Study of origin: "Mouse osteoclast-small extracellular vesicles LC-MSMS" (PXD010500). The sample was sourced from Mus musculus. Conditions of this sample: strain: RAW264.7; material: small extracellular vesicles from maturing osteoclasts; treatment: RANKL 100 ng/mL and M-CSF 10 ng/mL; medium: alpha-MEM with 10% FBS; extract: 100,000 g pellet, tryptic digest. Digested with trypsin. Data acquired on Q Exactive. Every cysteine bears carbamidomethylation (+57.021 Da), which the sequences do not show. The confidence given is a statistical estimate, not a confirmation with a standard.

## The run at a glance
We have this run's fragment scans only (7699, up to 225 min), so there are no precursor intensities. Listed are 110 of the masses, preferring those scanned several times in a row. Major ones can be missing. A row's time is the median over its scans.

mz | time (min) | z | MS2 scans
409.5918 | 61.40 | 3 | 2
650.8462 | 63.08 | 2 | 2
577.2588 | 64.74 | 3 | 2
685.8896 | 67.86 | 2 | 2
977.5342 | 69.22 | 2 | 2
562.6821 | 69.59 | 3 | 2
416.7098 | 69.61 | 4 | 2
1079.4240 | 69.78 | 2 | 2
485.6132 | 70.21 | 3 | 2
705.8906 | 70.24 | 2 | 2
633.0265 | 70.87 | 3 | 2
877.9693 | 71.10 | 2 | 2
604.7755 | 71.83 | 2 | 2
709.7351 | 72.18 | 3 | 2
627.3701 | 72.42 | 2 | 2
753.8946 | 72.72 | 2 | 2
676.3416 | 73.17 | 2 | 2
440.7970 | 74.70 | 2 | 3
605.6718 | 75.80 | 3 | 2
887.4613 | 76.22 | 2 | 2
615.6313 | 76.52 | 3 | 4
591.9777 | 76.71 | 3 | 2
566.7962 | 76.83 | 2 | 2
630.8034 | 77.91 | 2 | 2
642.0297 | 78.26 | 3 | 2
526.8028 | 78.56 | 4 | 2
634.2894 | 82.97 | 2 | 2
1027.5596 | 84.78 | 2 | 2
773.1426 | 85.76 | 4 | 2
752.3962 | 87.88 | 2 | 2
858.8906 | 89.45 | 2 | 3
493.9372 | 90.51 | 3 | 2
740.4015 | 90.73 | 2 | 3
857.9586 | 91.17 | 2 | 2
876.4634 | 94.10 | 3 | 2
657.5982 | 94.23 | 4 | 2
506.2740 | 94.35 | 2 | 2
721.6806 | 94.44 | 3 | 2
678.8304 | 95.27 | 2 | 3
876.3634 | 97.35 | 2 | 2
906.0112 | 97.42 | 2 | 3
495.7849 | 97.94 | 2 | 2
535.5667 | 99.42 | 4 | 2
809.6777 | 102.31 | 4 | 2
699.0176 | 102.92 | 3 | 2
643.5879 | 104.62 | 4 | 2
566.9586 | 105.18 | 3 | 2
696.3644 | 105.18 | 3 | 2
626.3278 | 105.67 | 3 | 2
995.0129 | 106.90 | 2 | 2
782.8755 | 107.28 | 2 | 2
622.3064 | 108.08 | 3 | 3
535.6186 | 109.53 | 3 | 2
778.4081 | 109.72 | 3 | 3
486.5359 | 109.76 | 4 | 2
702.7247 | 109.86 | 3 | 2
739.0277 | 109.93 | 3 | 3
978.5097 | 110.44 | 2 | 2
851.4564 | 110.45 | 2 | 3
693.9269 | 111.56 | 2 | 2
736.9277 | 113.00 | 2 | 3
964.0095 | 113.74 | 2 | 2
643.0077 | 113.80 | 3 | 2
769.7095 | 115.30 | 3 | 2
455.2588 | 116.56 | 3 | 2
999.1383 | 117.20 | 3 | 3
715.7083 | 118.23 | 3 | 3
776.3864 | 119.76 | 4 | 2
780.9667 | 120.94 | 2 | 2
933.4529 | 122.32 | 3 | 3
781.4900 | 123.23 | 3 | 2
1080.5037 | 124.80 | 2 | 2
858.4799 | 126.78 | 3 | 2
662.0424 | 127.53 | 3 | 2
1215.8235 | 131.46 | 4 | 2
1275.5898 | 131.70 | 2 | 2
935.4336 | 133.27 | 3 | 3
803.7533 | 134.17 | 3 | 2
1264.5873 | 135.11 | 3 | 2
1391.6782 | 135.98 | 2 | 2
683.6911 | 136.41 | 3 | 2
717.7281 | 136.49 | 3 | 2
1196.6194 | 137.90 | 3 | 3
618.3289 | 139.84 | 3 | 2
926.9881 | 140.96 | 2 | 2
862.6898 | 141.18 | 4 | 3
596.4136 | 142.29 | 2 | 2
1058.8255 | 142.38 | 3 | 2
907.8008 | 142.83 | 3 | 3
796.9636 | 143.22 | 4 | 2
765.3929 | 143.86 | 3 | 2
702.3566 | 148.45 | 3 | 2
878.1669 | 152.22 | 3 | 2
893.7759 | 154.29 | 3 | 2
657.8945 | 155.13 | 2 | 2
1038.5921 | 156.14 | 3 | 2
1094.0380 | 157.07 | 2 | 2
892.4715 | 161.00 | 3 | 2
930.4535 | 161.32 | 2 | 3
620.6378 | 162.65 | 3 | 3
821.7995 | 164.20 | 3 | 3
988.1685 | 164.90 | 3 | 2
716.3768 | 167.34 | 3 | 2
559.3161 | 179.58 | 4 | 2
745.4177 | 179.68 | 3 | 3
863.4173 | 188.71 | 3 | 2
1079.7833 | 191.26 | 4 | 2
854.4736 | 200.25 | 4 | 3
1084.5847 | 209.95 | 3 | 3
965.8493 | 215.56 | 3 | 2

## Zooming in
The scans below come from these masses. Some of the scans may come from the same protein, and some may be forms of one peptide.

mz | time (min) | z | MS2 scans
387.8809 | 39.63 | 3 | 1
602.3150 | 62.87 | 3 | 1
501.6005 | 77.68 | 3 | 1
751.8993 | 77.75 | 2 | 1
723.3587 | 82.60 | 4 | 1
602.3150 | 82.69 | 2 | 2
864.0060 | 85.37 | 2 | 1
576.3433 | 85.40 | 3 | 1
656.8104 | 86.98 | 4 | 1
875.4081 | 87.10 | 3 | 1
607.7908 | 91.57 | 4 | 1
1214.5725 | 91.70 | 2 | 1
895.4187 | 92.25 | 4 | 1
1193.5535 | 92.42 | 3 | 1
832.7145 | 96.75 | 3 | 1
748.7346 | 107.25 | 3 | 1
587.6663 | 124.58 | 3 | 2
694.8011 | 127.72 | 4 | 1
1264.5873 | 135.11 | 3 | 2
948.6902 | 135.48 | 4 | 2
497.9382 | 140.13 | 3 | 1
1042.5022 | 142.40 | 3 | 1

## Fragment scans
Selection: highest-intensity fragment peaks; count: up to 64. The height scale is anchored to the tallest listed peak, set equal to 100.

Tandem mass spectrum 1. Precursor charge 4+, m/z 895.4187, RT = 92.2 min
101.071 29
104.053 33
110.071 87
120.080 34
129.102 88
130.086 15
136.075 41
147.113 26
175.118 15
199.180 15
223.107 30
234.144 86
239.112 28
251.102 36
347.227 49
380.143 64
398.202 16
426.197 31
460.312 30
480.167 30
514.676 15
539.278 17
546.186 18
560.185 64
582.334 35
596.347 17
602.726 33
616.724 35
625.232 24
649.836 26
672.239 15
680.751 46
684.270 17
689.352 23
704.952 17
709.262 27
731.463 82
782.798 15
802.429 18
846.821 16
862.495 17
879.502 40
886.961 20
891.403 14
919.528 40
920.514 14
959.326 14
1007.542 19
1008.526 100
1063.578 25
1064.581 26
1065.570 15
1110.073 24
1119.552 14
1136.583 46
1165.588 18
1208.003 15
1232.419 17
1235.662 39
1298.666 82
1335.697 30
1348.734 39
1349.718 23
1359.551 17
Annotated peaks: 147.113 -> y1 +K, 234.144 -> y2 +S, 347.227 -> y3 +I, 460.312 -> y4 +L, 731.463 -> y7 +GTL, 862.495 -> y8 +M, 919.528 -> y9 +G, 1063.578 -> y11 +GS, 1335.697 -> y15, 1110.073 -> y23++, 684.270 -> b5, 959.326 -> b7 +CD, 480.167 -> b7++, 560.185 -> b8++ +C, 1232.419 -> b9 +L, 616.724 -> b9++, 680.751 -> b10++ +Q, 709.262 -> b11++ +G, 782.798 -> b12++ +F, 846.821 -> b13++ +Q, 1208.003 -> b21++, 129.102 -> y1-H2O, 130.086 -> y1-NH3, 1165.588 -> y24-NH3++, 672.239 -> b10-NH3++, 239.112 -> int. TH, 101.071 -> Imm-Q, 104.053 -> Imm-M, 110.071 -> Imm-H, 120.080 -> Imm-F, 1064.581 -> y11 iso1
Peptide: KECEHCDCLQGFQLTHSLGGGTGSGMGTLLISK
Match confidence: 99%
Also possible: n/a
Protein: Tubulin beta-6 chain (Tubb6, Q922F4)

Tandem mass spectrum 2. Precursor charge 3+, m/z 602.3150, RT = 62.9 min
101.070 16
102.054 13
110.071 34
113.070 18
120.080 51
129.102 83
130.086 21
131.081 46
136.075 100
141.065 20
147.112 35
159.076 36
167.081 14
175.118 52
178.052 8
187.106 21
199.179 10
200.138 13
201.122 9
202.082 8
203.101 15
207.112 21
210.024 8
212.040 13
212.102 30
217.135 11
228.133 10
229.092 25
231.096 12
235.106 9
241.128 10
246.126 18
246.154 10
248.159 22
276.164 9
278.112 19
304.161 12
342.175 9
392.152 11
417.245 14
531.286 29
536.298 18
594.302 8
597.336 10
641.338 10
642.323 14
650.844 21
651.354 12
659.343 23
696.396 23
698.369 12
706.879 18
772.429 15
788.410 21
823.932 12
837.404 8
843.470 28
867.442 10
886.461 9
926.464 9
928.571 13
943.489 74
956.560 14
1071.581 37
Annotated peaks: 175.118 -> y1 +R, 304.161 -> y2 +E, 417.245 -> y3 +L, 531.286 -> y4 +N, 659.343 -> y5 +Q, 772.429 -> y6 +L, 886.461 -> y7 +N, 943.489 -> y8 +G, 1071.581 -> y9 +K, 536.298 -> y9++, 706.879 -> y12++ +NNL, 788.410 -> y13++ +Y, 823.932 -> y14++ +A, 867.442 -> y15++ +S, 159.076 -> b2 +AS, 641.338 -> y5-H2O, 642.323 -> y5-NH3, 926.464 -> y8-NH3, 698.369 -> y12-NH3++, 141.065 -> b2-H2O, 212.102 -> b3-H2O, 131.081 -> a2, 200.138 -> int. NL-CO, 207.112 -> int. AY-CO, 228.133 -> int. NL, 229.092 -> int. NN, 235.106 -> int. AY, 278.112 -> int. YN, 342.175 -> int. NNL, 392.152 -> int. YNN, 101.070 -> Imm-Q, 102.054 -> Imm-E, 136.075 -> Imm-Y
Peptide: ASAYNNLKGNLQNLER
Match confidence: 99%
Also possible: n/a
Protein: V-type proton ATPase subunit C 1 (Atp6v1c1, Q9Z1G3)

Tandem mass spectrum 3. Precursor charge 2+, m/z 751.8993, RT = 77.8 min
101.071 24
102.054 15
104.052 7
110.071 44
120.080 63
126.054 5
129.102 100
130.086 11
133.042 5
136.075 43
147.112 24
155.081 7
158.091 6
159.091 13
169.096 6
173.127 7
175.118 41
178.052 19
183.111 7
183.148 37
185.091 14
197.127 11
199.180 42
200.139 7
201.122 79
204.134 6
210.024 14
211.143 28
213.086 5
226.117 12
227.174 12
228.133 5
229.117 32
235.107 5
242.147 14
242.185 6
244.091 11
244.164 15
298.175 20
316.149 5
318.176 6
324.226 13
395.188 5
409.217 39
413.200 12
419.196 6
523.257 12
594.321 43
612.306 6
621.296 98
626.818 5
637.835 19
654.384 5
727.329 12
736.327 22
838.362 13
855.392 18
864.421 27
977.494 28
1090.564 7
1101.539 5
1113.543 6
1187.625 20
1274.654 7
Annotated peaks: 175.118 -> y1 +R, 409.217 -> y3 +SF, 621.296 -> y5 +PD, 736.327 -> y6 +D, 864.421 -> y7 +K, 977.494 -> y8 +L, 1090.564 -> y9 +L, 1187.625 -> y10 +P, 594.321 -> y10++, 1274.654 -> y11 +S, 637.835 -> y11++, 229.117 -> b2 +DI, 316.149 -> b3 +S, 413.200 -> b4 +P, 158.091 -> y1-NH3, 395.188 -> b4-H2O, 201.122 -> a2, 183.148 -> int. PL-CO, 185.091 -> int. SP, 199.180 -> int. LL-CO, 211.143 -> int. PL, 213.086 -> int. DP, 227.174 -> int. LL, 235.107 -> int. SF, 242.185 -> int. LK, 298.175 -> int. ISP, 324.226 -> int. PLL, 120.080 -> Imm-F
Peptide: DISPLLKDPDSFR
Match confidence: 99%
Also possible: n/a
Protein: Adenine phosphoribosyltransferase (Aprt, P08030)

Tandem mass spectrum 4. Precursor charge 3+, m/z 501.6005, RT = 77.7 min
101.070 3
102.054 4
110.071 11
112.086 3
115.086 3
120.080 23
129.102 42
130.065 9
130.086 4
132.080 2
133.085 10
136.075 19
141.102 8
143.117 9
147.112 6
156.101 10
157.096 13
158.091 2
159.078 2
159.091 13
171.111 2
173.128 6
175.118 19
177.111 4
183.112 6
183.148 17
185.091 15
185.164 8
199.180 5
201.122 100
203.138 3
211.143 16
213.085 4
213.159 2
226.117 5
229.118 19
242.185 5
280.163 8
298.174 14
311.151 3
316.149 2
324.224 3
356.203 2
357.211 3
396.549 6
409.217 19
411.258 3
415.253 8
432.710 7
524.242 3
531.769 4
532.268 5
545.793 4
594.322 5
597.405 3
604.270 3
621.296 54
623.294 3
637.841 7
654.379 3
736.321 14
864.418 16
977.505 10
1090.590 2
Same neutral mass as scan 3, in a different charge state and at about the same time. Recurring here: that scan's y1, y3, y5, y6, y7, y8, y10++ and y11++.
Annotated peaks: 175.118 -> y1 +R, 409.217 -> y3 +SF, 524.242 -> y4 +D, 621.296 -> y5 +P, 311.151 -> y5++, 736.321 -> y6 +D, 864.418 -> y7 +K, 432.710 -> y7++, 977.505 -> y8 +L, 1090.590 -> y9 +L, 545.793 -> y9++, 594.322 -> y10++ +P, 396.549 -> y10+++, 637.841 -> y11++ +S, 229.118 -> b2 +DI, 316.149 -> b3 +S, 158.091 -> y1-NH3, 604.270 -> y5-NH3, 201.122 -> a2, 157.096 -> int. SP-CO, 183.148 -> int. PL-CO, 185.091 -> int. SP, 211.143 -> int. PL, 213.085 -> int. DP, 242.185 -> int. LK, 280.163 -> int. ISP-H2O, 298.174 -> int. ISP, 324.224 -> int. PLL, 357.211 -> int. LKD, 411.258 -> int. ISPL, 112.086 -> Imm-R-NH3, 120.080 -> Imm-F
Peptide: DISPLLKDPDSFR
Match confidence: 99%
Also possible: n/a
Protein: Adenine phosphoribosyltransferase (Aprt, P08030)

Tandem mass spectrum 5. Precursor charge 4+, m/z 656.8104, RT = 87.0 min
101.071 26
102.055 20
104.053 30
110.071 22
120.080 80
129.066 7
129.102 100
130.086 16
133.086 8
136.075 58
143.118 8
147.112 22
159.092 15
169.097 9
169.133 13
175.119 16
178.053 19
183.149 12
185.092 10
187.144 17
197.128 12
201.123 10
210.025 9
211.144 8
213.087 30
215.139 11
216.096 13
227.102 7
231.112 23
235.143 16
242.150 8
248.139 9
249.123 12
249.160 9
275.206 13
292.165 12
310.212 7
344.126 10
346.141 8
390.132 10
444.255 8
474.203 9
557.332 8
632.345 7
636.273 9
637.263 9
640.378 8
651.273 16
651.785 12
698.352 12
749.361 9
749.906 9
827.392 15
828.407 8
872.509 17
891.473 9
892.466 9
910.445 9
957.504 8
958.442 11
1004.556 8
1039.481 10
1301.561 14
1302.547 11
Annotated peaks: 147.112 -> y1 +K, 275.206 -> y2 +K, 698.352 -> y5 +EMY, 827.392 -> y6 +E, 958.442 -> y7 +M, 1301.561 -> y10 +PDM, 651.273 -> y10++, 129.102 -> y1-H2O, 130.086 -> y1-NH3, 346.141 -> b3-NH3, 474.203 -> b4-NH3, 636.273 -> b5-H2O, 637.263 -> b5-NH3, 749.361 -> b6-H2O, 101.071 -> a1, 248.139 -> a2, 344.126 -> int. PDM, 390.132 -> int. MEE, 102.055 -> Imm-E, 104.053 -> Imm-M, 120.080 -> Imm-F, 136.075 -> Imm-Y
Peptide: QFSQYIKNNVTPDMMEEMYKK
Match confidence: 90%
Also possible: n/a
Protein: Large ribosomal subunit protein uL18 (Rpl5, P47962)

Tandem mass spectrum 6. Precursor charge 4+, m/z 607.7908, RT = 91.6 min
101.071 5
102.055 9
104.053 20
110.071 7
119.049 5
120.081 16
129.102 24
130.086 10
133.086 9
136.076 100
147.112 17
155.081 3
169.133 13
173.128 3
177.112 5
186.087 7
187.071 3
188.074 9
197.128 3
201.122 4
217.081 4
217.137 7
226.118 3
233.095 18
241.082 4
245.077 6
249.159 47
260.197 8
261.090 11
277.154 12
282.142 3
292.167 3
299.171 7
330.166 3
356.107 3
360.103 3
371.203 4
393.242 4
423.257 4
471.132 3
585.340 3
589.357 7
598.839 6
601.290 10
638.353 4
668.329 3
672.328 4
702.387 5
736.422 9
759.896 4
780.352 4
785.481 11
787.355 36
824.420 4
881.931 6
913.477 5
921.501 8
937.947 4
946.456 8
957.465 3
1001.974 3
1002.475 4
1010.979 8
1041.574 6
Annotated peaks: 147.112 -> y1 +K, 260.197 -> y2 +I, 423.257 -> y3 +Y, 638.353 -> y5 +SQ, 913.477 -> y7 +QF, 1041.574 -> y8 +K, 585.340 -> y9++ +K, 702.387 -> y11++ +AY, 759.896 -> y12++ +D, 824.420 -> y13++ +E, 881.931 -> y14++ +D, 946.456 -> y15++ +E, 1010.979 -> y16++ +E, 277.154 -> b2 +YL, 129.102 -> y1-H2O, 130.086 -> y1-NH3, 937.947 -> y15-NH3++, 1001.974 -> y16-H2O++, 249.159 -> a2, 187.071 -> int. DA, 217.081 -> int. ED-CO, 233.095 -> int. ME-CO, 245.077 -> int. ED, 261.090 -> int. ME, 292.167 -> int. YK, 360.103 -> int. DED, 101.071 -> Imm-Q, 102.055 -> Imm-E, 104.053 -> Imm-M, 120.081 -> Imm-F, 136.076 -> Imm-Y, 1002.475 -> y16-H2O++ iso1
Peptide: YLMEEDEDAYKKQFSQYIK
Match confidence: 99%
Also possible: n/a
Protein: Large ribosomal subunit protein uL18 (Rpl5, P47962)

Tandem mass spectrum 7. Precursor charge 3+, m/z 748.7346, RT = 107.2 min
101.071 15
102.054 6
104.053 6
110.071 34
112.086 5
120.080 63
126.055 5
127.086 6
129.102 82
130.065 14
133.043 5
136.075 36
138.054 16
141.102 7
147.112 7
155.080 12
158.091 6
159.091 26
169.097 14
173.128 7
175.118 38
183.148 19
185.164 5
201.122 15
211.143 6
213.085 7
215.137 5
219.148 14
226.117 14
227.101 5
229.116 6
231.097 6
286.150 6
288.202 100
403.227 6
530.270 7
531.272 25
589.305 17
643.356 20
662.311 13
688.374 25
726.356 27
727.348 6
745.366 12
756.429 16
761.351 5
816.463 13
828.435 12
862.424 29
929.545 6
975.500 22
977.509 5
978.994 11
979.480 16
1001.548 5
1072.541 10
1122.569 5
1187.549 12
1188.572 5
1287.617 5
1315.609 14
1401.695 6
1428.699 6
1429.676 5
Annotated peaks: 175.118 -> y1 +R, 288.202 -> y2 +L, 403.227 -> y3 +D, 589.305 -> y4 +W, 688.374 -> y5 +V, 816.463 -> y6 +K, 929.545 -> y7 +L, 1401.695 -> y13, 286.150 -> b2 +RE, 530.270 -> b4 +PF, 643.356 -> b5 +L, 756.429 -> b6 +L, 1072.541 -> b10, 1187.549 -> b11 +D, 1315.609 -> b13 +GA, 1428.699 -> b14 +L, 828.435 -> b16++ +KV, 978.994 -> b18++ +WD, 158.091 -> y1-NH3, 1287.617 -> a13, 173.128 -> int. LS-CO, 201.122 -> int. LS, 227.101 -> int. EP, 229.116 -> int. DL, 102.054 -> Imm-E, 112.086 -> Imm-R-NH3, 120.080 -> Imm-F, 159.091 -> Imm-W
Peptide: REPFLLSGGDDGALKVWDLR
Match confidence: 90%
Also possible: n/a
Protein: Glutamate-rich WD repeat-containing protein 1 (Grwd1, Q810D6)
Probably co-isolated: VGGCFLSLMPQMR, 2+, precursor 748.37. Ions: 662.311 -> y5, 862.424 -> y7, 975.500 -> y8, 1122.569 -> y9

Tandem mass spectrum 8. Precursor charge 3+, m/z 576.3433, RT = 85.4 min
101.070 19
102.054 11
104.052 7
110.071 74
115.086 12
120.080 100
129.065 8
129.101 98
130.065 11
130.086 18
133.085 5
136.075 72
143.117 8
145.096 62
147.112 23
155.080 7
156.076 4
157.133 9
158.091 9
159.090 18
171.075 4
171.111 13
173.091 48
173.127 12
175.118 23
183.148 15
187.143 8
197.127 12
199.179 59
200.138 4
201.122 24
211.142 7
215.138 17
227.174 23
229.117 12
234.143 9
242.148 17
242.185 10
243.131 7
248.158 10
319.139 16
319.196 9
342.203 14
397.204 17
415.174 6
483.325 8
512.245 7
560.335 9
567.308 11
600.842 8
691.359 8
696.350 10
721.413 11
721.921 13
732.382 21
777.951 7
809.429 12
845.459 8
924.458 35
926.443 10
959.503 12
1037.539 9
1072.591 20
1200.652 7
Annotated peaks: 147.112 -> y1 +K, 248.158 -> y2 +T, 319.196 -> y3 +A, 560.335 -> y5 +LQ, 732.382 -> y7 +GD, 845.459 -> y8 +I, 959.503 -> y9 +N, 1072.591 -> y10 +L, 600.842 -> y11++ +K, 721.413 -> y14++ +GAL, 777.951 -> y15++ +I, 173.091 -> b2 +TA, 129.101 -> y1-H2O, 130.086 -> y1-NH3, 155.080 -> b2-H2O, 145.096 -> a2, 242.148 -> int. AIG, 101.070 -> Imm-Q, 721.921 -> y14++ iso1
Peptide: TAIGALKLNIGDLQATK
Match confidence: 90%
Also possible: n/a
Protein: 26S proteasome non-ATPase regulatory subunit 13 (Psmd13, Q9WVJ2)

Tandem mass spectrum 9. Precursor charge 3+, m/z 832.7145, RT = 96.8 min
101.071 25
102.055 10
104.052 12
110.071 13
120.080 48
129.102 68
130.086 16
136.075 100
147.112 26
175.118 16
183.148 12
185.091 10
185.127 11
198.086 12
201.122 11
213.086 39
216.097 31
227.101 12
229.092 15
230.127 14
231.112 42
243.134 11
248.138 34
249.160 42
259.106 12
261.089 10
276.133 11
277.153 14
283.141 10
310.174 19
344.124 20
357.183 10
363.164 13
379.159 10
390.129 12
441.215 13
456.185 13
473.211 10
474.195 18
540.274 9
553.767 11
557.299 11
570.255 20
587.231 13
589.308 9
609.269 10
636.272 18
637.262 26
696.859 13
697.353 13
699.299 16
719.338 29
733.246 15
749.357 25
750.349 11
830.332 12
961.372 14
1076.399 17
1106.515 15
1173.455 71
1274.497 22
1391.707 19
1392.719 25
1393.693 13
Relative to scan 5, this peptide measures about 128.09 Da lighter. Shared peaks include that scan's y1. Shifted by that mass, divided by the ion's charge: scan 5's y5 to 570.255 (y4 here), y6 to 699.299 (y5 here), y7 to 830.332 (y6 here), y10 to 1173.455 (y9 here), y10++ to 587.231 (y9++ here).
Annotated peaks: 147.112 -> y1 +K, 310.174 -> y2 +Y, 441.215 -> y3 +M, 570.255 -> y4 +E, 699.299 -> y5 +E, 830.332 -> y6 +M, 961.372 -> y7 +M, 1076.399 -> y8 +D, 1173.455 -> y9 +P, 587.231 -> y9++, 1274.497 -> y10 +T, 276.133 -> b2 +QF, 363.164 -> b3 +S, 129.102 -> y1-H2O, 130.086 -> y1-NH3, 259.106 -> b2-NH3, 473.211 -> b4-H2O, 474.195 -> b4-NH3, 636.272 -> b5-H2O, 637.262 -> b5-NH3, 749.357 -> b6-H2O, 750.349 -> b6-NH3, 1106.515 -> b9-NH3, 553.767 -> b9-NH3++, 101.071 -> a1, 248.138 -> a2, 185.091 -> int. PD-CO, 198.086 -> int. SQ-H2O, 201.122 -> int. VT, 213.086 -> int. PD, 216.097 -> int. SQ, 229.092 -> int. NN, 249.160 -> int. YI-CO, 261.089 -> int. ME, 277.153 -> int. YI, 344.124 -> int. PDM, 357.183 -> int. KNN, 379.159 -> int. SQY, 390.129 -> int. MEE, 733.246 -> int. PDMMEE, 102.055 -> Imm-E, 104.052 -> Imm-M, 120.080 -> Imm-F, 136.075 -> Imm-Y
Peptide: QFSQYIKNNVTPDMMEEMYK
Match confidence: 99%
Also possible: n/a
Protein: Large ribosomal subunit protein uL18 (Rpl5, P47962)

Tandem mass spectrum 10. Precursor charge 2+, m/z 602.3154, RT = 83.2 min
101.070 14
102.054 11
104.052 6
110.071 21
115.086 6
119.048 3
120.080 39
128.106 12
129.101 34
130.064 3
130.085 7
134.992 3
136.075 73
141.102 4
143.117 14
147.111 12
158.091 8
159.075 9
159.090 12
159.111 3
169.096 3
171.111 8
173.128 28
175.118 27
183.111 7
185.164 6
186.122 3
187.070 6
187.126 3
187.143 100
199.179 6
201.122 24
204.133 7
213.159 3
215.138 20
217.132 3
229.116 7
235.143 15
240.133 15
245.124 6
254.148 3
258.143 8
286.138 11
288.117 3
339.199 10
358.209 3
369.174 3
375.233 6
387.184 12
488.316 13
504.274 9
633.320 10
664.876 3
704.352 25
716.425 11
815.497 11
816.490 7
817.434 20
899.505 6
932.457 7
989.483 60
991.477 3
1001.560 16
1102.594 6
Annotated peaks: 175.118 -> y1 +R, 375.233 -> y3 +LS, 504.274 -> y4 +E, 633.320 -> y5 +E, 704.352 -> y6 +A, 817.434 -> y7 +L, 932.457 -> y8 +D, 989.483 -> y9 +G, 215.138 -> b2 +TL, 387.184 -> b4 +GD, 158.091 -> y1-NH3, 245.124 -> y2-NH3, 358.209 -> y3-NH3, 254.148 -> b3-H2O, 369.174 -> b4-H2O, 187.143 -> a2, 286.138 -> int. LGD, 102.054 -> Imm-E
Peptide: TLGDLAEELSR
Match confidence: 99%
Also possible: n/a
Protein: Protein misato homolog 1 (Msto1, Q2YDW2)
Probably co-isolated: VTGEVLDILSR, 2+, precursor 601.34. Ions: 201.122 -> b2, 258.143 -> b3, 488.316 -> y4, 716.425 -> y6, 815.497 -> y7, 1001.560 -> y9

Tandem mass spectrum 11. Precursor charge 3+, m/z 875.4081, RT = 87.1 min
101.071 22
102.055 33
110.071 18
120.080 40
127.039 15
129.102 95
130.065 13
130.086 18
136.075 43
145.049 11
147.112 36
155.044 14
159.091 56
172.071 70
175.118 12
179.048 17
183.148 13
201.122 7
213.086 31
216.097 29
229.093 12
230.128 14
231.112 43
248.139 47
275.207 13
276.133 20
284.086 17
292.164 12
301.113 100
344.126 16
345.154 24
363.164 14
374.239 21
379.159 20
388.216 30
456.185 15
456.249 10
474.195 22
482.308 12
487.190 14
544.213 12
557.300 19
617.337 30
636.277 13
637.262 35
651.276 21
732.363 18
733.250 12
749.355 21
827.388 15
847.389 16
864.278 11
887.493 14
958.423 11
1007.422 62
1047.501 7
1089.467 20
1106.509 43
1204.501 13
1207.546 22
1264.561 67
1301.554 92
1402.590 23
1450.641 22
The same neutral mass as scan 5, in a different charge state and at about the same time. Shared peaks include scan 5's y1, y2, y6, y7, y10 and y10++.
Annotated peaks: 147.112 -> y1 +K, 275.207 -> y2 +K, 827.388 -> y6, 958.423 -> y7 +M, 1089.467 -> y8 +M, 1204.501 -> y9 +D, 1301.554 -> y10 +P, 651.276 -> y10++, 1402.590 -> y11 +T, 276.133 -> b2 +QF, 363.164 -> b3 +S, 129.102 -> y1-H2O, 130.086 -> y1-NH3, 345.154 -> b3-H2O, 474.195 -> b4-NH3, 636.277 -> b5-H2O, 637.262 -> b5-NH3, 749.355 -> b6-H2O, 1106.509 -> b9-NH3, 101.071 -> a1, 248.139 -> a2, 344.126 -> int. PDM, 379.159 -> int. SQY, 733.250 -> int. PDMMEE, 102.055 -> Imm-E, 120.080 -> Imm-F, 136.075 -> Imm-Y
Peptide: QFSQYIKNNVTPDMMEEMYKK
Match confidence: 99%
Also possible: n/a
Protein: Large ribosomal subunit protein uL18 (Rpl5, P47962)

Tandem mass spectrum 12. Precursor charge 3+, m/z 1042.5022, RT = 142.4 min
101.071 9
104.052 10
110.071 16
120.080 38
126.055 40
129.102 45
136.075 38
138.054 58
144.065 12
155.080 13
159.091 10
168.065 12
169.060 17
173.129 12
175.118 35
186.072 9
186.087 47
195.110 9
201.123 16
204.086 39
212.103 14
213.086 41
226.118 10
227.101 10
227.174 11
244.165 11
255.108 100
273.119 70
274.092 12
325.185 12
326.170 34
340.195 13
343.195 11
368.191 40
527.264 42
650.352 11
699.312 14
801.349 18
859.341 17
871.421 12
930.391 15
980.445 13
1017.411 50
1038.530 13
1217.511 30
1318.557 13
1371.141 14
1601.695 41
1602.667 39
Annotated peaks: 175.118 -> y1 +R, 527.264 -> y5, 699.312 -> y7 +GD, 859.341 -> y8 +C, 930.391 -> y9 +A, 1017.411 -> y10 +S, 1217.511 -> y12 +SL, 1318.557 -> y13 +T, 1601.695 -> y15 +PW, 801.349 -> y15++, 980.445 -> y19++, 186.087 -> b2 +GQ, 273.119 -> b3 +S, 212.103 -> y4-NH3++, 169.060 -> b2-NH3, 255.108 -> b3-H2O, 368.191 -> b4-H2O, 173.129 -> int. SL-CO, 201.123 -> int. SL, 213.086 -> int. PD, 227.174 -> int. IL, 325.185 -> int. LTQ-H2O, 326.170 -> int. LPD, 343.195 -> int. LTQ, 101.071 -> Imm-Q, 110.071 -> Imm-H, 159.091 -> Imm-W
Peptide: GQSLPDILTQLGEATPWTSLSACGDSAGHR
Match confidence: 90%
Also possible: n/a
Protein: Protein misato homolog 1 (Msto1, Q2YDW2)

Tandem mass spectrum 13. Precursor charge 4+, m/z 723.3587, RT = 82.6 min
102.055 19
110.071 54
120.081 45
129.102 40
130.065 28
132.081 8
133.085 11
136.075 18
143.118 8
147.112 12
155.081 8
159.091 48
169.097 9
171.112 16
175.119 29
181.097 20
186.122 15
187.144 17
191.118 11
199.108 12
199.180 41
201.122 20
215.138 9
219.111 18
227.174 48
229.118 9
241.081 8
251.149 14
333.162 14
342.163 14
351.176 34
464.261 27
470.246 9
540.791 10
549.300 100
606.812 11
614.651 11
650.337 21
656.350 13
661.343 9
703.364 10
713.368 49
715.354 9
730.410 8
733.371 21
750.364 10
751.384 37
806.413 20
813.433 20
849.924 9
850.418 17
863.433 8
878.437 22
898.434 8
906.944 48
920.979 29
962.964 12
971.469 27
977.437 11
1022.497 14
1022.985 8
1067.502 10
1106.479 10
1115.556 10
Annotated peaks: 175.119 -> y1 +R, 470.246 -> y4 +GHT, 813.433 -> y7 +PFV, 549.300 -> y9++ +QR, 606.812 -> y10++ +D, 656.350 -> y11++ +V, 713.368 -> y12++ +N, 806.413 -> y13++ +W, 849.924 -> y14++ +S, 878.437 -> y15++ +G, 906.944 -> y16++ +G, 971.469 -> y17++ +E, 351.176 -> b3 +NVH, 464.261 -> b4 +L, 650.337 -> b5 +W, 751.384 -> b6 +T, 540.791 -> y9-NH3++, 898.434 -> y16-NH3++, 962.964 -> y17-NH3++, 333.162 -> b3-H2O, 733.371 -> b6-H2O, 186.122 -> a2, 171.112 -> int. TP-CO, 181.097 -> int. TP-H2O, 199.108 -> int. TP, 251.149 -> int. HL, 102.055 -> Imm-E, 110.071 -> Imm-H, 120.081 -> Imm-F, 159.091 -> Imm-W, 850.418 -> y14++ iso1
Peptide: NVHLWTPTEGGSWNVDQRPFVGHTR
Match confidence: 99%
Also possible: n/a
Protein: Glutamate-rich WD repeat-containing protein 1 (Grwd1, Q810D6)

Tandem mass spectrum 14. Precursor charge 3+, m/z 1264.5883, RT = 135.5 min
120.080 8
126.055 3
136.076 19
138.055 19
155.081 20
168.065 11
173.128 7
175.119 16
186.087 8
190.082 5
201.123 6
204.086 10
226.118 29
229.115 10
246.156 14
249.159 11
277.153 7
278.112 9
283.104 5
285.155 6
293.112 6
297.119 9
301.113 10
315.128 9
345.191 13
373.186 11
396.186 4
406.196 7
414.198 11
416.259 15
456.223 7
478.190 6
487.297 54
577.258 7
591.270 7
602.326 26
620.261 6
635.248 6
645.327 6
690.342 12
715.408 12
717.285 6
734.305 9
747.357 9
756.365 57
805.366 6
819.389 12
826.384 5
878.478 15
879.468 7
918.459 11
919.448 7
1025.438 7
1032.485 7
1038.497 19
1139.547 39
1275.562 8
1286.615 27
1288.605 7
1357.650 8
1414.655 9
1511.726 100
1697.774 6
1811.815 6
Annotated peaks: 175.119 -> y1 +R, 246.156 -> y2 +A, 416.259 -> y4 +GL, 487.297 -> y5 +A, 602.326 -> y6 +D, 715.408 -> y7 +L, 878.478 -> y8 +Y, 1038.497 -> y9 +C, 1139.547 -> y10 +T, 1286.615 -> y11 +F, 1357.650 -> y12 +A, 1414.655 -> y13 +G, 1511.726 -> y14 +P, 756.365 -> y14++, 1811.815 -> y17 +DGQ, 277.153 -> b2 +IY, 406.196 -> b3 +E, 591.270 -> b5 +GQ, 690.342 -> b6 +V, 819.389 -> b7 +E, 918.459 -> b8 +V, 1032.485 -> b9 +N, 747.357 -> y14-H2O++, 249.159 -> a2, 155.081 -> int. PG, 173.128 -> int. SI-CO, 186.087 -> int. GQ, 201.123 -> int. SI, 226.118 -> int. QP, 278.112 -> int. YN, 285.155 -> int. GQV, 293.112 -> int. YE, 297.119 -> int. EGQ-H2O, 301.113 -> int. DGQ, 315.128 -> int. EGQ, 373.186 -> int. PGAF, 414.198 -> int. EGQV, 478.190 -> int. YEGQ, 120.080 -> Imm-F, 136.076 -> Imm-Y
Peptide: IYEGQVEVNGGEYNVESIDGQPGAFTCYLDAGLAR
Match confidence: 99%
Also possible: n/a
Protein: Large ribosomal subunit protein uL18 (Rpl5, P47962)

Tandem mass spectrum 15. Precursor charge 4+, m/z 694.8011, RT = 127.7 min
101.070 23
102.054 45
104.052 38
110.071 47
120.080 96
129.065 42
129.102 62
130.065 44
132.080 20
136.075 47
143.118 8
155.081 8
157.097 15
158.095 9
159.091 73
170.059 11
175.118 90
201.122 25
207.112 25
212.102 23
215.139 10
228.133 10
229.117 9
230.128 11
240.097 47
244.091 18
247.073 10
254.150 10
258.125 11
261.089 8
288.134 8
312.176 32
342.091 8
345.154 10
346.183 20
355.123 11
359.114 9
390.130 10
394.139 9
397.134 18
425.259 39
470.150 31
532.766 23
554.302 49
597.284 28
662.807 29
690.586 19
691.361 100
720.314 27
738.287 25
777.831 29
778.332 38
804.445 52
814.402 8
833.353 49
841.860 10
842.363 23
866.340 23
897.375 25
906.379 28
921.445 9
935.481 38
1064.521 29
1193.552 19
Annotated peaks: 175.118 -> y1 +R, 312.176 -> y2 +H, 425.259 -> y3 +L, 554.302 -> y4 +E, 691.361 -> y5 +H, 346.183 -> y5++, 804.445 -> y6 +L, 935.481 -> y7 +M, 1064.521 -> y8 +E, 532.766 -> y8++, 1193.552 -> y9 +E, 597.284 -> y9++, 662.807 -> y10++ +M, 720.314 -> y11++ +D, 777.831 -> y12++ +D, 841.860 -> y13++ +Q, 906.379 -> y14++ +E, 258.125 -> b2 +WA, 345.154 -> b3 +S, 738.287 -> b6 +FMD, 866.340 -> b8 +AG, 833.353 -> y13-NH3++, 897.375 -> y14-H2O++, 230.128 -> a2, 129.065 -> int. AG, 129.102 -> int. GV-CO, 157.097 -> int. GV, 201.122 -> int. VE-CO, 228.133 -> int. AGV, 229.117 -> int. VE, 244.091 -> int. QD, 247.073 -> int. MD, 261.089 -> int. ME, 359.114 -> int. QDD, 390.130 -> int. MEE, 394.139 -> int. FMD, 101.070 -> Imm-Q, 102.054 -> Imm-E, 104.052 -> Imm-M, 110.071 -> Imm-H, 120.080 -> Imm-F, 159.091 -> Imm-W, 778.332 -> y12++ iso1
Peptide: WASFMDAGVEQDDMEEMLHELHR
Match confidence: 99%
Also possible: n/a
Protein: Protein misato homolog 1 (Msto1, Q2YDW2)

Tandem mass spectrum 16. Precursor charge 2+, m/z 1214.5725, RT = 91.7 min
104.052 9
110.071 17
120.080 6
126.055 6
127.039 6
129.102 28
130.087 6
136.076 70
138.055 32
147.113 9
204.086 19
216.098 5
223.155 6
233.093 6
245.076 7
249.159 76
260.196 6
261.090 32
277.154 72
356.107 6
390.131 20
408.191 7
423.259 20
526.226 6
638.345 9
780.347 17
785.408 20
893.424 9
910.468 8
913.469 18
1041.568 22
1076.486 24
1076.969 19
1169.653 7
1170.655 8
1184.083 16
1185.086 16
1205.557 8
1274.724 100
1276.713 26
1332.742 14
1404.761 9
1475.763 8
Same neutral mass as scan 6, at another charge and at about the same time. The peaks in common include scan 6's b2, y1, y2, y3, y5, y7 and y8.
Annotated peaks: 147.113 -> y1 +K, 260.196 -> y2 +I, 423.259 -> y3 +Y, 638.345 -> y5 +SQ, 785.408 -> y6 +F, 913.469 -> y7 +Q, 1041.568 -> y8 +K, 1169.653 -> y9 +K, 1332.742 -> y10 +Y, 1076.486 -> y17++, 277.154 -> b2 +YL, 408.191 -> b3 +M, 129.102 -> y1-H2O, 130.087 -> y1-NH3, 249.159 -> a2, 1205.557 -> parent-H2O++, 216.098 -> int. SQ, 233.093 -> int. ME-CO, 245.076 -> int. ED, 261.090 -> int. ME, 390.131 -> int. MEE, 526.226 -> int. FSQY, 104.052 -> Imm-M, 120.080 -> Imm-F, 136.076 -> Imm-Y, 1170.655 -> y9 iso1
Peptide: YLMEEDEDAYKKQFSQYIK
Match confidence: 99%
Also possible: n/a
Protein: Large ribosomal subunit protein uL18 (Rpl5, P47962)

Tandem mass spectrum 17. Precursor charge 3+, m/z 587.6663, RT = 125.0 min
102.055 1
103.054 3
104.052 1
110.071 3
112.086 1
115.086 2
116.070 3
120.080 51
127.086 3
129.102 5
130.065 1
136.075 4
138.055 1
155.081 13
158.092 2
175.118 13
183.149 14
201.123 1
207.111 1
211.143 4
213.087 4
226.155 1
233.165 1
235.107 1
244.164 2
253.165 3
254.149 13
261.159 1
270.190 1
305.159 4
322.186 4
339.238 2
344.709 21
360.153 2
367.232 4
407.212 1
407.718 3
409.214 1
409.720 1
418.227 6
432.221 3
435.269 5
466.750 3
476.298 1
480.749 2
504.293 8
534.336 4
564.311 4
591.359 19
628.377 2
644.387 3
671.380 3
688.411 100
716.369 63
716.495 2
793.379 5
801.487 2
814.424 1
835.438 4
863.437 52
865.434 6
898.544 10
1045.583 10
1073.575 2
Annotated peaks: 175.118 -> y1 +R, 322.186 -> y2 +F, 435.269 -> y3 +L, 534.336 -> y4 +V, 591.359 -> y5 +G, 688.411 -> y6 +P, 344.709 -> y6++, 801.487 -> y7 +I, 898.544 -> y8 +P, 270.190 -> b2 +IR, 504.293 -> b4 +SF, 716.369 -> b6 +PD, 863.437 -> b7 +F, 432.221 -> b7++, 480.749 -> b8++ +P, 1073.575 -> b9 +I, 158.092 -> y1-NH3, 305.159 -> y2-NH3, 671.380 -> y6-NH3, 253.165 -> b2-NH3, 127.086 -> b2-NH3++, 476.298 -> a4, 835.438 -> a7, 1045.583 -> a9, 155.081 -> int. PG, 183.149 -> int. PI-CO, 207.111 -> int. SF-CO, 211.143 -> int. PI, 213.087 -> int. PD, 233.165 -> int. LF-CO, 235.107 -> int. SF, 254.149 -> int. PGV, 261.159 -> int. LF, 360.153 -> int. FPD, 367.232 -> int. IPGV, 112.086 -> Imm-R-NH3, 120.080 -> Imm-F
Peptide: IRSFPDFPIPGVLFR
Match confidence: 99%
Also possible: n/a
Protein: Adenine phosphoribosyltransferase (Aprt, P08030)

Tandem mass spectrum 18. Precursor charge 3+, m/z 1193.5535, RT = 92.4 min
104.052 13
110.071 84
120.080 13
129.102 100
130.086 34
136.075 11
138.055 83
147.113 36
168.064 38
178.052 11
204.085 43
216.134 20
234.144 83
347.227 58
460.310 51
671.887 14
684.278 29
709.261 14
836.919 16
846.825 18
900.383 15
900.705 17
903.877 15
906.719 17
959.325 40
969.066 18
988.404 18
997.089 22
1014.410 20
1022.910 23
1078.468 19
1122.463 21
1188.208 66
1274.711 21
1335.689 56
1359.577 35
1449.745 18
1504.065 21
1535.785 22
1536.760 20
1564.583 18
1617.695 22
The same neutral mass as scan 1, at another charge and at about the same time. The peaks in common include that scan's b7, b11++, b13++, y1, y2, y3, y4 and y15.
Annotated peaks: 147.113 -> y1 +K, 234.144 -> y2 +S, 347.227 -> y3 +I, 460.310 -> y4 +L, 1335.689 -> y15, 1535.785 -> y17 +SL, 836.919 -> y18++ +H, 684.278 -> b5, 959.325 -> b7 +CD, 709.261 -> b11++, 1564.583 -> b12 +F, 846.825 -> b13++ +Q, 1122.463 -> b18++, 129.102 -> y1-H2O, 130.086 -> y1-NH3, 216.134 -> y2-H2O, 104.052 -> Imm-M, 110.071 -> Imm-H, 120.080 -> Imm-F
Peptide: KECEHCDCLQGFQLTHSLGGGTGSGMGTLLISK
Match confidence: 90%
Also possible: n/a
Protein: Tubulin beta-6 chain (Tubb6, Q922F4)

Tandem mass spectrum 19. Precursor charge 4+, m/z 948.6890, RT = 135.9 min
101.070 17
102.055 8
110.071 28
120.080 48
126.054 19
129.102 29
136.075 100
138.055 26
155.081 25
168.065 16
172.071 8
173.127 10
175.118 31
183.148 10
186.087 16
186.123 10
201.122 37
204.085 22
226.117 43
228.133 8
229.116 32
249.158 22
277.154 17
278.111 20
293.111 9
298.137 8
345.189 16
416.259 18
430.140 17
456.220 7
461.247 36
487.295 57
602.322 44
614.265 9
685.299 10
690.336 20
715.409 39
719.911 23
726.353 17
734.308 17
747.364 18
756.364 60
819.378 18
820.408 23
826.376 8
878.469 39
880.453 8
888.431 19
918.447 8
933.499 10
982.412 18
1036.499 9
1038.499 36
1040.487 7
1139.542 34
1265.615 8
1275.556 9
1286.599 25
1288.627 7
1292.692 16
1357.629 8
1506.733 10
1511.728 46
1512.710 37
Same neutral mass as scan 14, in a different charge state and at about the same time. The peaks in common include that scan's y7, y8, y9, y10, y11, y12, y14 and y14++.
Annotated peaks: 175.118 -> y1 +R, 416.259 -> y4 +GLA, 487.295 -> y5 +A, 602.322 -> y6 +D, 715.409 -> y7 +L, 878.469 -> y8 +Y, 1038.499 -> y9 +C, 1139.542 -> y10 +T, 1286.599 -> y11 +F, 1357.629 -> y12 +A, 1511.728 -> y14 +PG, 756.364 -> y14++, 277.154 -> b2 +IY, 690.336 -> b6, 819.378 -> b7 +E, 918.447 -> b8 +V, 1275.556 -> b12, 747.364 -> y14-H2O++, 249.158 -> a2, 155.081 -> int. PG, 172.071 -> int. NG, 173.127 -> int. SI-CO, 186.087 -> int. GQ, 201.122 -> int. SI, 226.117 -> int. QP, 228.133 -> int. QV, 229.116 -> int. VE, 278.111 -> int. YN, 293.111 -> int. YE, 101.070 -> Imm-Q, 102.055 -> Imm-E, 120.080 -> Imm-F, 136.075 -> Imm-Y
Peptide: IYEGQVEVNGGEYNVESIDGQPGAFTCYLDAGLAR
Match confidence: 90%
Also possible: n/a
Protein: Large ribosomal subunit protein uL18 (Rpl5, P47962)

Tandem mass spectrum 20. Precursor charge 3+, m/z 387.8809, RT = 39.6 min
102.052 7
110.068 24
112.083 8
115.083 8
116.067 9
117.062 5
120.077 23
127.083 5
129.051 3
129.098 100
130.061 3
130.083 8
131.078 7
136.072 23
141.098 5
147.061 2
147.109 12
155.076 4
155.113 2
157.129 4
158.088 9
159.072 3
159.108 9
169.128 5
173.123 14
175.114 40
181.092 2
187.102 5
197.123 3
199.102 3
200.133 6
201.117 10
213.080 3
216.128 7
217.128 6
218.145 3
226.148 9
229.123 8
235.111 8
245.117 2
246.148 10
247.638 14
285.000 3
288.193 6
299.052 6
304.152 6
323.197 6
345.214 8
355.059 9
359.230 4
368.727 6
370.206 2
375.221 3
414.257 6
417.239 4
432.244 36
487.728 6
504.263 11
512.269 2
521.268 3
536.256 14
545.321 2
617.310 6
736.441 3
Annotated peaks: 432.244 -> y3 +WAR, 545.321 -> y4 +L, 245.117 -> b4++, 617.310 -> b5 +K
Peptide: NAM[Oxidation]RKLWAR
Match confidence: 85%
Also possible: n/a
Protein: Olfactory receptor (Or4s2b, A2AV13)

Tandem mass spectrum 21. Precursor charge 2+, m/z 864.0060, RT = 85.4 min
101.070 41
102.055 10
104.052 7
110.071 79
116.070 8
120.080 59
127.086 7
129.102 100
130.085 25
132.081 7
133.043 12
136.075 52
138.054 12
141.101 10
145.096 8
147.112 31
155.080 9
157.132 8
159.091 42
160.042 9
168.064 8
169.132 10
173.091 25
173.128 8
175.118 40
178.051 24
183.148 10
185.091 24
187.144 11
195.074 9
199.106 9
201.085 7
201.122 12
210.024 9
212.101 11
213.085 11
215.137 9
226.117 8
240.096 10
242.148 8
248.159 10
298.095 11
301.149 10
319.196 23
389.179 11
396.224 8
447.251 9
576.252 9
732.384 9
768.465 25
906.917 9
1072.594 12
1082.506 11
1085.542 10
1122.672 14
The same neutral mass as scan 8, in a different charge state and at about the same time. Shared peaks include scan 8's b2, y1, y2, y3, y7 and y10.
Annotated peaks: 147.112 -> y1 +K, 248.159 -> y2 +T, 319.196 -> y3 +A, 447.251 -> y4 +Q, 732.384 -> y7 +GDL, 1072.594 -> y10 +LNI, 173.091 -> b2 +TA, 129.102 -> y1-H2O, 130.085 -> y1-NH3, 155.080 -> b2-H2O, 396.224 -> b5-H2O, 145.096 -> a2, 101.070 -> Imm-Q
Peptide: TAIGALKLNIGDLQATK
Match confidence: 90%
Also possible: n/a
Protein: 26S proteasome non-ATPase regulatory subunit 13 (Psmd13, Q9WVJ2)

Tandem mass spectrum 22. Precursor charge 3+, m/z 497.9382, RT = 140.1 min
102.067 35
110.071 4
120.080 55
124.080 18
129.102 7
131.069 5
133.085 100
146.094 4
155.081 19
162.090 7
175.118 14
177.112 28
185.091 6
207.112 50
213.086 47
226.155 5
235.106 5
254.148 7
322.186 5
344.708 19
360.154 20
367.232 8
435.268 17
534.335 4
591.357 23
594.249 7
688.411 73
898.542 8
Relative to scan 17, this peptide measures about 269.18 Da lighter. The peaks in common include that scan's y1, y2, y3, y4, y5, y6, y6++ and y8. Shifted by that mass: scan 17's b4 to 235.106 (b2 here), b7 to 594.249 (b5 here).
Annotated peaks: 175.118 -> y1 +R, 322.186 -> y2 +F, 435.268 -> y3 +L, 534.335 -> y4 +V, 591.357 -> y5 +G, 688.411 -> y6 +P, 344.708 -> y6++, 898.542 -> y8 +PI, 235.106 -> b2 +SF, 594.249 -> b5 +PDF, 207.112 -> a2, 155.081 -> int. PG, 185.091 -> int. PD-CO, 213.086 -> int. PD, 254.148 -> int. PGV, 360.154 -> int. FPD, 367.232 -> int. IPGV, 120.080 -> Imm-F
Peptide: SFPDFPIPGVLFR
Match confidence: 99%
Also possible: n/a
Protein: Adenine phosphoribosyltransferase (Aprt, P08030)

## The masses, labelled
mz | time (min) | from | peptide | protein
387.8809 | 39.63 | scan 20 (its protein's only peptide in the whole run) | NAM[Oxidation]RKLWAR | Or4s2b (rests on one peptide)
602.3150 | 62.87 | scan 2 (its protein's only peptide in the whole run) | ASAYNNLKGNLQNLER | Atp6v1c1 (rests on one peptide)
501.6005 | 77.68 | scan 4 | DISPLLKDPDSFR | Aprt
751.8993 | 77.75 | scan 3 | DISPLLKDPDSFR | Aprt
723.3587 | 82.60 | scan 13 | NVHLWTPTEGGSWNVDQRPFVGHTR | Grwd1
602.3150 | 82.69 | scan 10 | TLGDLAEELSR | Msto1
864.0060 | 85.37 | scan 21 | TAIGALKLNIGDLQATK | Psmd13
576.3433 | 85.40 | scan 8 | TAIGALKLNIGDLQATK | Psmd13
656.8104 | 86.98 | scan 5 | QFSQYIKNNVTPDMMEEMYKK | Rpl5
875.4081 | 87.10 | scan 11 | QFSQYIKNNVTPDMMEEMYKK | Rpl5
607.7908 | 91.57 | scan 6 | YLMEEDEDAYKKQFSQYIK | Rpl5
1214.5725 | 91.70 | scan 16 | YLMEEDEDAYKKQFSQYIK | Rpl5
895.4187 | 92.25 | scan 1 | KECEHCDCLQGFQLTHSLGGGTGSGMGTLLISK | Tubb6
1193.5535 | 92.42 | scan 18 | KECEHCDCLQGFQLTHSLGGGTGSGMGTLLISK | Tubb6
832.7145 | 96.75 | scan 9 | QFSQYIKNNVTPDMMEEMYK | Rpl5
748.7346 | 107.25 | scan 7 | REPFLLSGGDDGALKVWDLR | Grwd1
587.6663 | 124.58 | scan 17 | IRSFPDFPIPGVLFR | Aprt
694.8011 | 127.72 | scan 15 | WASFMDAGVEQDDMEEMLHELHR | Msto1
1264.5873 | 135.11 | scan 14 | IYEGQVEVNGGEYNVESIDGQPGAFTCYLDAGLAR | Rpl5
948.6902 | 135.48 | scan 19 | IYEGQVEVNGGEYNVESIDGQPGAFTCYLDAGLAR | Rpl5
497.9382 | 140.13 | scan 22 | SFPDFPIPGVLFR | Aprt
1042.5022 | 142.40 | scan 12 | GQSLPDILTQLGEATPWTSLSACGDSAGHR | Msto1

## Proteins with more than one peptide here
- Scans 3, 4, 17 and 22: 3 peptides of Adenine phosphoribosyltransferase (Aprt, P08030). These scans cover residues 13-40 of its 180 residues.
- Scans 5, 6, 9, 11, 14, 16 and 19: 4 peptides of Large ribosomal subunit protein uL18 (Rpl5, P47962). These scans cover residues 118-152 and 210-242 of its 297 residues.
- Scans 7 and 13: 2 peptides of Glutamate-rich WD repeat-containing protein 1 (Grwd1, Q810D6). These scans cover residues 238-262 and 319-338 of its 446 residues.
- Scans 10, 12 and 15: 3 peptides of Protein misato homolog 1 (Msto1, Q2YDW2). These scans cover residues 367-396, 505-515 and 521-543 of its 556 residues.